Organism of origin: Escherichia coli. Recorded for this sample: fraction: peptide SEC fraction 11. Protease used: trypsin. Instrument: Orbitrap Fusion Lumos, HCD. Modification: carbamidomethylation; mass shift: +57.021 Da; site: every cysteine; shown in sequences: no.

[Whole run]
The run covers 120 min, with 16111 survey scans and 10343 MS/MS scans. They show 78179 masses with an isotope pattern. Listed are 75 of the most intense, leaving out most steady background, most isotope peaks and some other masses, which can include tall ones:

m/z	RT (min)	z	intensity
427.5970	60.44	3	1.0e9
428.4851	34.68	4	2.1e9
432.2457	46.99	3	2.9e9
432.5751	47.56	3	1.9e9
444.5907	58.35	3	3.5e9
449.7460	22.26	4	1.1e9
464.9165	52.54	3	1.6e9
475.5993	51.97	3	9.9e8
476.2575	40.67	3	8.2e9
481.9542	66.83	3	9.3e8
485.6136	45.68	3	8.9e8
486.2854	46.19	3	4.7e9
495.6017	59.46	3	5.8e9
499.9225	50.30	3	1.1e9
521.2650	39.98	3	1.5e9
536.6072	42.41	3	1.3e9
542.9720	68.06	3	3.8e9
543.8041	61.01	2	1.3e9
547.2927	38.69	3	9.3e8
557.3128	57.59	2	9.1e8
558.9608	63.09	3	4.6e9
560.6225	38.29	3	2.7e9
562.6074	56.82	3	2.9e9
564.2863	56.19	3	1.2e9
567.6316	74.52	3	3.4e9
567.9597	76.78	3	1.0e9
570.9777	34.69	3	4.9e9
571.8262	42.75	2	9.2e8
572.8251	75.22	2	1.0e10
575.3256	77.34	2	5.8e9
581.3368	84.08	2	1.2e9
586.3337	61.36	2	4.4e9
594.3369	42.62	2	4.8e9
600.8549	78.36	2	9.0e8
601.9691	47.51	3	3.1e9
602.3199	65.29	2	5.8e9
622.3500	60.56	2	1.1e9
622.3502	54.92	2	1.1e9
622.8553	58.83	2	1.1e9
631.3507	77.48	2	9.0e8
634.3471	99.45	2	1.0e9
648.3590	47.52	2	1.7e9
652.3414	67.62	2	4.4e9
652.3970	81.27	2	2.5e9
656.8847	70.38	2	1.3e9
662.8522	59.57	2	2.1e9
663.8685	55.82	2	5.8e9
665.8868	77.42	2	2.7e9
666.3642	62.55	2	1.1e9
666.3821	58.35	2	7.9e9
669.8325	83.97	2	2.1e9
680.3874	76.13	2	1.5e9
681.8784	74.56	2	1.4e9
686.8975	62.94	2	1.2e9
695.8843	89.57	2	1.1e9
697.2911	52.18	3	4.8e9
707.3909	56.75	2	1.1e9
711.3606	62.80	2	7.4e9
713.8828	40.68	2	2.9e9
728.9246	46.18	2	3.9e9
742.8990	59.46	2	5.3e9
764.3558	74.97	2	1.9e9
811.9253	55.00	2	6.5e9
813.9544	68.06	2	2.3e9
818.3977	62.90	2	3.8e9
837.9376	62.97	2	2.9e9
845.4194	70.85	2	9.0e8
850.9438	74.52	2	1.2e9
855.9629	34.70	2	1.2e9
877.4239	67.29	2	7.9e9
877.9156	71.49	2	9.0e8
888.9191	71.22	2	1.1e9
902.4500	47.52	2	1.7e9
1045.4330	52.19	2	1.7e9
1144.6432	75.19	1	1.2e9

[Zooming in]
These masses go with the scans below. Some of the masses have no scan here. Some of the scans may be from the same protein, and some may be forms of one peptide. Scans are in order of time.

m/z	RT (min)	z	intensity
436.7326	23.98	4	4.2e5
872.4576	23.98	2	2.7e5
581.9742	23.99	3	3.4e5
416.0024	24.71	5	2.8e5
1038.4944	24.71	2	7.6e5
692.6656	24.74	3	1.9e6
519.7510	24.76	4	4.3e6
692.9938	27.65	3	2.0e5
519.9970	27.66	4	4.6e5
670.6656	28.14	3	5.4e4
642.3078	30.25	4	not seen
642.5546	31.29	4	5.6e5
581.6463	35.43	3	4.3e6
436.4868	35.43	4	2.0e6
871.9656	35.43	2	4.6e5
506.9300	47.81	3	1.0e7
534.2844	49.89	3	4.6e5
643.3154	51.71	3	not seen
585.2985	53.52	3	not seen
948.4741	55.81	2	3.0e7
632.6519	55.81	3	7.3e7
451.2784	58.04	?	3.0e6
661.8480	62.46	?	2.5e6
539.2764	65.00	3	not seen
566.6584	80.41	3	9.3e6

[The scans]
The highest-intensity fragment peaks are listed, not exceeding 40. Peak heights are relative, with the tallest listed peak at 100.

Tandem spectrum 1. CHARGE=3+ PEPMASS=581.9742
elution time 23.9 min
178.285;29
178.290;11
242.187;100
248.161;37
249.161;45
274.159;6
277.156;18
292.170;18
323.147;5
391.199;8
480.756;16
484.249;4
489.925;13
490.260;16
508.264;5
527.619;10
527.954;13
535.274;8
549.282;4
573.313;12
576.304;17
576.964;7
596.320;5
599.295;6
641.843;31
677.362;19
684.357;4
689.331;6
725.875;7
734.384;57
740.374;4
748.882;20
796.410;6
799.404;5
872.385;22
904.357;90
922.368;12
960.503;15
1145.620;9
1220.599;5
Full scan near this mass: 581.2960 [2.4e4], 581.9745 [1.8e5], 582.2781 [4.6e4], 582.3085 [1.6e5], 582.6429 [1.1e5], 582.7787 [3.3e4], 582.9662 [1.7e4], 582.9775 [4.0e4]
Top hit: YINAHGKPQSISAETK - almost certain, 99%
Fragment annotation:
248.16	y2
535.27	y5
960.50	y9
480.76	y9++
1145.62	y11
573.31	y11++
641.84	y12++
677.36	y13++
734.38	y14++
489.93	y14+++
527.62	y15+++
277.16	b2
391.20	b3
599.30	b5
684.36	b13++
748.88	b14++
799.40	b15++
725.88	y14-NH3++
596.32	b11-H2O++
740.37	b14-NH3++
249.16	a2
576.30	prec-NH3+++
323.15	int NAH
490.26	y14+++ iso1
527.95	y15+++ iso1

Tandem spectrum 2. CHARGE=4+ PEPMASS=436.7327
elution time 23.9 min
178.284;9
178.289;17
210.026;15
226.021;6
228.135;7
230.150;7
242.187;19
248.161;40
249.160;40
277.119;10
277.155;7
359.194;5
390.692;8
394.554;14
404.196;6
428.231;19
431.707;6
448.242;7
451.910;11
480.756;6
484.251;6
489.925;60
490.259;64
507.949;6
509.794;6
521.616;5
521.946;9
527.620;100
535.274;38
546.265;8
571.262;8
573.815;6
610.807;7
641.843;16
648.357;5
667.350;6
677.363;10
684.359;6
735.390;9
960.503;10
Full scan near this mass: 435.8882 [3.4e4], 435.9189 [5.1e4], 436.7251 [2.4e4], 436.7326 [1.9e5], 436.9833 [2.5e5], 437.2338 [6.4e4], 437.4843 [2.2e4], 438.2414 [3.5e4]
Same neutral mass as scan 1, in a different charge state and at about the same time. The peaks in common include scan 1's y2, y5, y9, y9++, y12++, y13++, y14+++ and y15+++.
Top hit: YINAHGKPQSISAETK - almost certain, 99%
Fragment annotation:
248.16	y2
448.24	y4
535.27	y5
648.36	y6
735.39	y7
960.50	y9
480.76	y9++
641.84	y12++
428.23	y12+++
677.36	y13++
451.91	y13+++
489.93	y14+++
527.62	y15+++
277.16	b2
684.36	b13++
230.15	y2-H2O
359.19	y3-H2O
249.16	a2
228.14	int IN
490.26	y14+++ iso1

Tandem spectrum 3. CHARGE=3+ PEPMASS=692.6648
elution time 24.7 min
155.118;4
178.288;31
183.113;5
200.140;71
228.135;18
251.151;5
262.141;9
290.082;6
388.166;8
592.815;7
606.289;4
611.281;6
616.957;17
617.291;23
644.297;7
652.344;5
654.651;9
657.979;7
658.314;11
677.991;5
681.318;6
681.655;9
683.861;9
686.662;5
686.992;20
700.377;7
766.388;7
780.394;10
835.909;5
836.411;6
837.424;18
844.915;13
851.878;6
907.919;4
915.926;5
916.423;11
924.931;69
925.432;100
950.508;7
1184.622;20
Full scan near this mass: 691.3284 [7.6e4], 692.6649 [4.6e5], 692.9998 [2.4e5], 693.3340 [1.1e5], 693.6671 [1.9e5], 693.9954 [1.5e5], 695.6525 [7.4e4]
Top hit: NICECSKPHIANGPVHDK - almost certain, 99%
Fragment annotation:
262.14	y2
652.34	y6
766.39	y7
837.42	y8
950.51	y9
1184.62	y11
592.82	y11++
700.38	y13++
780.39	y14++
844.92	y15++
924.93	y16++
616.96	y16+++
654.65	y17+++
228.14	b2
388.17	b3
835.91	y15-H2O++
915.93	y16-H2O++
916.42	y16-NH3++
611.28	b10-H2O++
200.14	a2
686.66	prec-H2O+++
686.99	prec-NH3+++
251.15	int HI
290.08	int CE
617.29	y16+++ iso1
836.41	y15-H2O++ iso1
925.43	y16++ iso1

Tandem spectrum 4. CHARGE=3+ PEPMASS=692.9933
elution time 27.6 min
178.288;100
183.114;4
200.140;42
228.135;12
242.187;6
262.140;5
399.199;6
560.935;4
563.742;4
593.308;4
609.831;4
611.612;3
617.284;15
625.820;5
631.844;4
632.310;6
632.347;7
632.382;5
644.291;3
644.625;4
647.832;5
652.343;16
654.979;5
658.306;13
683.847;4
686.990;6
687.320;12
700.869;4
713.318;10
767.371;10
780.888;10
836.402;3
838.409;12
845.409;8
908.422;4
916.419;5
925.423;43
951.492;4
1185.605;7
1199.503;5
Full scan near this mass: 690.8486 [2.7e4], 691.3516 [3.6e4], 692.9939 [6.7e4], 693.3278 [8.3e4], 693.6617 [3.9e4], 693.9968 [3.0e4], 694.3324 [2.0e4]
Relative to scan 3, the neutral mass is about 0.99 Da heavier. Shared peaks include scan 3's b2, y2 and y6. Shifted by that mass, divided by the ion's charge: that scan's y7 to 767.37, y8 to 838.41, y9 to 951.49, y11 to 1185.61, y11++ to 593.31.
Top hit: NICECSKPHIAN(+0.98)GPVHDK - almost certain, 99%
Fragment annotation:
262.14	y2
399.20	y3
652.34	y6
767.37	y7
838.41	y8
951.49	y9
1185.61	y11
593.31	y11++
700.87	y13++
780.89	y14++
845.41	y15++
925.42	y16++
617.28	y16+++
654.98	y17+++
228.14	b2
563.74	b9++
713.32	b12++
908.42	b16++
836.40	y15-H2O++
916.42	y16-H2O++
200.14	a2
686.99	prec-H2O+++
687.32	prec-NH3+++

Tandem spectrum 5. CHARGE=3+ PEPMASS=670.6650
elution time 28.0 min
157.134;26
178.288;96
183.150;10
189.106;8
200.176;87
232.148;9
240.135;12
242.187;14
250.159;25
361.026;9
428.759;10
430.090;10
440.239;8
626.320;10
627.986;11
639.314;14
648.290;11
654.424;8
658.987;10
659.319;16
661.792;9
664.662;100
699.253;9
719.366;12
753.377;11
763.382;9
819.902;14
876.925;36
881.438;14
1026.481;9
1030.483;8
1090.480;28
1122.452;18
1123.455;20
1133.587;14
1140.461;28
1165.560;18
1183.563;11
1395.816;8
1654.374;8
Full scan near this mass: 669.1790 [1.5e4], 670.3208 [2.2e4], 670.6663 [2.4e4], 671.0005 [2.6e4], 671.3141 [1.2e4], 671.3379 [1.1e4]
Top hit: EKNNSLSQEVQNAQHQR - highly likely, 90%
Fragment annotation:
440.24	y3
753.38	y6
881.44	y7
719.37	y12++
819.90	y14++
876.93	y15++
1030.48	b9
240.14	b2-H2O
664.66	prec-H2O+++

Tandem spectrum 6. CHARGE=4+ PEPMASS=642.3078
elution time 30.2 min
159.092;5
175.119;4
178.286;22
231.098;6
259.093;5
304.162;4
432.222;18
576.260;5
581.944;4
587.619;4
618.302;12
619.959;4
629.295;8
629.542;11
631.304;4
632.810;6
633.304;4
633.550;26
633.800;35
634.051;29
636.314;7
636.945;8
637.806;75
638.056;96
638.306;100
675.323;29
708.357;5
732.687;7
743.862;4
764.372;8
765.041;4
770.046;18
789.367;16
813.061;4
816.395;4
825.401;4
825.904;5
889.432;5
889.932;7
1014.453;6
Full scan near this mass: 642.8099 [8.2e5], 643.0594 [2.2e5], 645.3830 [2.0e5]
Top hit: EELERENNHLKEQQNGWQER - almost certain, 99%
Fragment annotation:
175.12	y1
304.16	y2
432.22	y3
618.30	y4
675.32	y5
789.37	y6
708.36	y11++
770.05	y18+++
813.06	y19+++
259.09	b2
1014.45	b8
576.26	b9++
825.40	b13++
889.43	b14++
631.30	b15+++
816.40	b13-H2O++
231.10	a2
637.81	prec-H2O++++
638.06	prec-NH3++++
159.09	imm. W
638.31	prec-NH3++++ iso1
825.90	b13++ iso1
889.93	b14++ iso1

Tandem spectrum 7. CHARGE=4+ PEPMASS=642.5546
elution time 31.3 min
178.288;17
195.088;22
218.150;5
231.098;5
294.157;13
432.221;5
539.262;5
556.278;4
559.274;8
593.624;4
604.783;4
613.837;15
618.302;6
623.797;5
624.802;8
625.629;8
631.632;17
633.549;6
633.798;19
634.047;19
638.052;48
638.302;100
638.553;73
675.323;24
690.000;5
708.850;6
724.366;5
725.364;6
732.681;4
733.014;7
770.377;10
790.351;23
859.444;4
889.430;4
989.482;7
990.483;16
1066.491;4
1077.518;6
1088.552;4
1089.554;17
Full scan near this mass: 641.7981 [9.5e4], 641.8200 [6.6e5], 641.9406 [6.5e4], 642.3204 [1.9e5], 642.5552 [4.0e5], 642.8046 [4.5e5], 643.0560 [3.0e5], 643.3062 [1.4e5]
Relative to scan 6, this peptide measures about 0.99 Da heavier. Shared peaks include that scan's b14++, y3, y4 and y5. Moved by the same mass, divided by the ion's charge: scan 6's b15+++ to 631.63, y6 to 790.35, y11++ to 708.85, y18+++ to 770.38.
Top hit: EELERENNHLKEQQN(+0.98)GWQER - highly likely, 90%
Fragment annotation:
432.22	y3
618.30	y4
675.32	y5
790.35	y6
708.85	y11++
732.68	y17+++
770.38	y18+++
889.43	b14++
631.63	b15+++
623.80	b10-H2O++
231.10	a2
638.05	prec-H2O++++
638.30	prec-NH3++++
638.55	prec-NH3++++ iso1
733.01	y17+++ iso1

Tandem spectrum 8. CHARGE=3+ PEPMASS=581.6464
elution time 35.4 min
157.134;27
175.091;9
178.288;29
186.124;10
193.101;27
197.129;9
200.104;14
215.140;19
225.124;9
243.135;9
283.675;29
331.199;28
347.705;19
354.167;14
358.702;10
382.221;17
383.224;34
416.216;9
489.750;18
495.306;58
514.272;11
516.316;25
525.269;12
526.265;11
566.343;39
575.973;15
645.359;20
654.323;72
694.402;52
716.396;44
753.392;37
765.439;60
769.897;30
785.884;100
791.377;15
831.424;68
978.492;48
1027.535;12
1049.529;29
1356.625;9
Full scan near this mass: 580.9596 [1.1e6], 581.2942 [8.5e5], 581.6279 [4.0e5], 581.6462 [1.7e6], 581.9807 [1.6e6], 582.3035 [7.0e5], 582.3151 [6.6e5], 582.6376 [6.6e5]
Top hit: RGPAIAQAFDAEGKPSK - almost certain, 99%
Fragment annotation:
331.20	y3
516.32	y5
645.36	y6
716.40	y7
358.70	y7++
831.42	y8
416.22	y8++
978.49	y9
489.75	y9++
1049.53	y10
525.27	y10++
382.22	b4
495.31	b5
566.34	b6
283.68	b6++
694.40	b7
347.71	b7++
765.44	b8
383.22	b8++
1027.54	b10
514.27	b10++
575.97	prec-NH3+++
186.12	int GK
200.10	int AQ

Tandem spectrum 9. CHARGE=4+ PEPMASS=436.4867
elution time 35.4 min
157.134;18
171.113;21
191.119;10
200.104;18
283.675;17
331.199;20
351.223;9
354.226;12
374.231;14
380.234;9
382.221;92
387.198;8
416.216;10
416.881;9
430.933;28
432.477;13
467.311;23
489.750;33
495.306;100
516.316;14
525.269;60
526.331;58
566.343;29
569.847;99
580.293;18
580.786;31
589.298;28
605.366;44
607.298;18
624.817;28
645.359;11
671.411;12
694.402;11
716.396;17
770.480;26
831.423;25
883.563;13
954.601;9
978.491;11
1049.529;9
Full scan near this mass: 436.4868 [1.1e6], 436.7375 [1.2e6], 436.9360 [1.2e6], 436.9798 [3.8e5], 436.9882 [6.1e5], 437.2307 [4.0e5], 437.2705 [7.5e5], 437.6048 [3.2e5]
Same neutral mass as scan 8, in a different charge state and at about the same time. Shared peaks include scan 8's y6, y7, y8, y8++, y9, y9++, y10 and y10++.
Top hit: RGPAIAQAFDAEGKPSK - almost certain, 99%
Fragment annotation:
331.20	y3
516.32	y5
645.36	y6
716.40	y7
831.42	y8
416.22	y8++
978.49	y9
489.75	y9++
1049.53	y10
525.27	y10++
589.30	y11++
624.82	y12++
416.88	y12+++
382.22	b4
495.31	b5
566.34	b6
283.68	b6++
694.40	b7
580.29	y11-H2O++
580.79	y11-NH3++
354.23	a4
467.31	a5
200.10	int AQ

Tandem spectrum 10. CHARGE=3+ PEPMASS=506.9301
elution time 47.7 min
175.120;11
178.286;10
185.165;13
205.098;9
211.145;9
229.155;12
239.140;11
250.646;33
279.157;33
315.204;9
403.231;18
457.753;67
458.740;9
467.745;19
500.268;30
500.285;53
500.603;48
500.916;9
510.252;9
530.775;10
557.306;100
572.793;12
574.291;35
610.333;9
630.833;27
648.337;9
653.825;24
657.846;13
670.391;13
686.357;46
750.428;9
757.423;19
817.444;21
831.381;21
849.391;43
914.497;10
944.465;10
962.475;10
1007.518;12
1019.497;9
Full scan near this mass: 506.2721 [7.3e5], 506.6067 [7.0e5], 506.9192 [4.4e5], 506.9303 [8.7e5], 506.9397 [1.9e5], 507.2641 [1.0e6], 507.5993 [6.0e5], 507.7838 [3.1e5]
Top hit: FGAVHSYSIGPVER - almost certain, 99%
Fragment annotation:
175.12	y1
403.23	y3
500.29	y4
250.65	y4++
557.31	y5
279.16	y5++
670.39	y6
757.42	y7
1007.52	y9
572.79	y10++
657.85	y12++
686.36	y13++
205.10	b2
849.39	b8
962.48	b9
1019.50	b10
510.25	b10++
831.38	b8-H2O
944.47	b9-H2O

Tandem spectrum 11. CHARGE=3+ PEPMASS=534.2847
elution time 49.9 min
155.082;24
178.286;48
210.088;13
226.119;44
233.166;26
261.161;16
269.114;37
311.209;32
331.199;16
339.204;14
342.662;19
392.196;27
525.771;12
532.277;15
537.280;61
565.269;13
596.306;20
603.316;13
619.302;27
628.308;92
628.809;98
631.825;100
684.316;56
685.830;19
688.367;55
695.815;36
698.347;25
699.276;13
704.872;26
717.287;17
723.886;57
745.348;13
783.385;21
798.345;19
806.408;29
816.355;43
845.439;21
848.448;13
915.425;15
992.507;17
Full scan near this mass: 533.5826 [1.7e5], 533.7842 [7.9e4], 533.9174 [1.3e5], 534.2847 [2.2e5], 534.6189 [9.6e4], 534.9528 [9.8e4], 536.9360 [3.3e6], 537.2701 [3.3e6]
Top hit: GPAIAQAFDAE(+14.02)GKPSK - about even, 55%; GPAIAQAFD(+14.02)AEGKPSK - less likely, 20%; GPAIAQAFDAEGK(+14.02)PSK - less likely, 10%; another sequence or form - less likely, 15%
The site of the modification is ambiguous.
Fragment annotation, assuming the first:
331.20	y3
845.44	y8
992.51	y9
532.28	y10++
596.31	y11++
631.83	y12++
688.37	y13++
723.89	y14++
155.08	b2
226.12	b3
339.20	b4
311.21	a4

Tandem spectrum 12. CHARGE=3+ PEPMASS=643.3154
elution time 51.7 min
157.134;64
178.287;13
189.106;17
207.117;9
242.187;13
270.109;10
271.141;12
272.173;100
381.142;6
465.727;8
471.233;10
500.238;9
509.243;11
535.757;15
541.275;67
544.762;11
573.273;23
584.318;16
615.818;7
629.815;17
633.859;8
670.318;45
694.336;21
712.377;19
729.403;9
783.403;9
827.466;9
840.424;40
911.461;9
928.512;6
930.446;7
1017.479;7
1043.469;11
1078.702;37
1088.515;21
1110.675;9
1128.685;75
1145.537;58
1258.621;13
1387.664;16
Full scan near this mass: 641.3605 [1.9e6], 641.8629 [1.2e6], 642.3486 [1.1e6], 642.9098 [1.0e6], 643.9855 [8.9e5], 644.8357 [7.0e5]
Top hit: RADQIQW(+31.99)SAGIEPGDPR - highly likely, 90%
Fragment annotation:
272.17	y2
541.28	y5
271.14	y5++
670.32	y6
783.40	y7
840.42	y8
911.46	y9
471.23	b4
584.32	b5
712.38	b6
930.45	b7
465.73	b7++
1017.48	b8
509.24	b8++
1088.52	b9
544.76	b9++
1145.54	b10
573.27	b10++
1258.62	b11
629.82	b11++
1387.66	b12
694.34	b12++
500.24	b8-H2O++
535.76	b9-H2O++
270.11	int PGD

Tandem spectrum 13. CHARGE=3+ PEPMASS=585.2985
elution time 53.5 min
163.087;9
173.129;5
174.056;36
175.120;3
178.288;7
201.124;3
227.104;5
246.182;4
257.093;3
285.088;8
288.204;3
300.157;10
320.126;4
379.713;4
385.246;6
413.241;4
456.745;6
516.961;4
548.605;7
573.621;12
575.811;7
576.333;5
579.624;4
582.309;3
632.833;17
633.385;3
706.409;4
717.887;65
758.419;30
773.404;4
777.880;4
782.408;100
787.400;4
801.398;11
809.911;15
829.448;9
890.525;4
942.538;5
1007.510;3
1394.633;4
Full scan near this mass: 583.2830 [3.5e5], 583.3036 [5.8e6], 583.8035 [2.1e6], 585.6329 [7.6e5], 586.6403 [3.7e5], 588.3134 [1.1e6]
Top hit: W(+3.99)EGITRPYSAEDVVK - highly likely, 90%
Fragment annotation:
246.18	y2
173.13	y3++
582.31	y10++
632.83	y11++
717.89	y13++
782.41	y14++
320.13	b2
773.40	y14-H2O++
163.09	a1
579.62	prec-NH3+++
300.16	int EGI

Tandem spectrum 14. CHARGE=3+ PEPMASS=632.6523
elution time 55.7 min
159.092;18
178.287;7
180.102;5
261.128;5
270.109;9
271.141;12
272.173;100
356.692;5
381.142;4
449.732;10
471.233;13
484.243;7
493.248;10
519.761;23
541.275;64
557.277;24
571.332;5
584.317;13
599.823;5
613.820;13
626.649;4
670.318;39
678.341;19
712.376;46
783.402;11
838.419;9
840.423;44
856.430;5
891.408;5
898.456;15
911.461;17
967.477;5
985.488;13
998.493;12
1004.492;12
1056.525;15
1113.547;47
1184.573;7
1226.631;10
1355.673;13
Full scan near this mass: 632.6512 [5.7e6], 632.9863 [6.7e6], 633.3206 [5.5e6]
Against scan 12, this peptide measures about 31.99 Da lighter. Recurring here: that scan's b6, y2, y5, y5++, y6, y7, y8 and y9. Shifted by that mass, divided by the ion's charge: that scan's b7 to 898.46, b7++ to 449.73, b8 to 985.49, b8++ to 493.25, b9 to 1056.53.
Top hit: RADQIQWSAGIEPGDPR - almost certain, 99%
Fragment annotation:
272.17	y2
541.28	y5
271.14	y5++
670.32	y6
783.40	y7
840.42	y8
911.46	y9
998.49	y10
1184.57	y11
471.23	b4
584.32	b5
712.38	b6
356.69	b6++
898.46	b7
449.73	b7++
985.49	b8
493.25	b8++
1056.53	b9
1113.55	b10
557.28	b10++
1226.63	b11
613.82	b11++
1355.67	b12
678.34	b12++
967.48	b8-H2O
484.24	b8-H2O++
519.76	b9-H2O++
626.65	prec-H2O+++
270.11	int PGD
159.09	imm. W

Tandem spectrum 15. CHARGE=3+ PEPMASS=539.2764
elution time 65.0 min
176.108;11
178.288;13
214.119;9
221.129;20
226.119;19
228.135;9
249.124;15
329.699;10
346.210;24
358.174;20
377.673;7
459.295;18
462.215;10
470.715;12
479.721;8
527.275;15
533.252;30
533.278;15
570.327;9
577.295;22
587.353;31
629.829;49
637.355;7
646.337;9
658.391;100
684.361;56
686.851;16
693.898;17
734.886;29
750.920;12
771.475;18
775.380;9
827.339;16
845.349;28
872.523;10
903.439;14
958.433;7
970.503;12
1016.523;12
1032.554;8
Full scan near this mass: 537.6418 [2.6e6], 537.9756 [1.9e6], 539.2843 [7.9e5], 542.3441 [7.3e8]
Top hit: GSVNPECTLAQLGAAK - almost certain, 99%
Fragment annotation:
346.21	y4
459.30	y5
587.35	y6
658.39	y7
329.70	y7++
771.48	y8
872.52	y9
1032.55	y10
629.83	y12++
686.85	y13++
358.17	b4
845.35	b8
958.43	b9
570.33	y6-NH3
226.12	b3-H2O
827.34	b8-H2O
533.28	prec-H2O+++
214.12	int VN

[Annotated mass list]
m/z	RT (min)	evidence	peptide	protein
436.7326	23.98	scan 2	YINAHGKPQSISAETK	malQ
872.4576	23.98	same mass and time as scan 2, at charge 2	YINAHGKPQSISAETK	malQ
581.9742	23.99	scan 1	YINAHGKPQSISAETK	malQ
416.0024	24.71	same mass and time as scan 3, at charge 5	NICECSKPHIANGPVHDK	yjjI
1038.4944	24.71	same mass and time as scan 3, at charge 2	NICECSKPHIANGPVHDK	yjjI
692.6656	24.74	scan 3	NICECSKPHIANGPVHDK	yjjI
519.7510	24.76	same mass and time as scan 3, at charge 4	NICECSKPHIANGPVHDK	yjjI
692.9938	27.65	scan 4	NICECSKPHIAN(+0.98)GPVHDK	yjjI
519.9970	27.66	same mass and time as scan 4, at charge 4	NICECSKPHIAN(+0.98)GPVHDK	yjjI
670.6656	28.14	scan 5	EKNNSLSQEVQNAQHQR	zapB
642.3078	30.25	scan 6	EELERENNHLKEQQNGWQER	zapB
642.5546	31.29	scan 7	EELERENNHLKEQQN(+0.98)GWQER	zapB
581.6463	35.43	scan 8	RGPAIAQAFDAEGKPSK	glyS
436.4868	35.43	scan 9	RGPAIAQAFDAEGKPSK	glyS
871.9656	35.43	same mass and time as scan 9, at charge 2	RGPAIAQAFDAEGKPSK	glyS
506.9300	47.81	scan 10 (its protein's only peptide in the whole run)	FGAVHSYSIGPVER	yciT (rests on one peptide)
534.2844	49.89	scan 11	GPAIAQAFDAE(+14.02)GKPSK (site uncertain)	glyS
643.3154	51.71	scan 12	RADQIQW(+31.99)SAGIEPGDPR	aceA
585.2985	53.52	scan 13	W(+3.99)EGITRPYSAEDVVK	aceA
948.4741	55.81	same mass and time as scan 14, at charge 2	RADQIQWSAGIEPGDPR	aceA
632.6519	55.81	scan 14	RADQIQWSAGIEPGDPR	aceA
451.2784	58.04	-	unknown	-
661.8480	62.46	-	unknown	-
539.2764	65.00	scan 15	GSVNPECTLAQLGAAK	aceA
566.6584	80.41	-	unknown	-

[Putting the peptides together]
- Scans 5, 6 and 7: 2 peptides of Cell division protein ZapB (zapB, P0AF38). These scans cover residues 34-70 of its 81 residues.
- Scans 8, 9 and 11: 2 peptides of Glycine--tRNA ligase beta subunit (glyS, P00961). These scans cover residues 73-89 of its 689 residues.
- Scans 12, 13, 14 and 15: 3 peptides of Isocitrate lyase (aceA, P0A9G6). These scans cover residues 20-34, 37-52 and 130-146 of its 434 residues.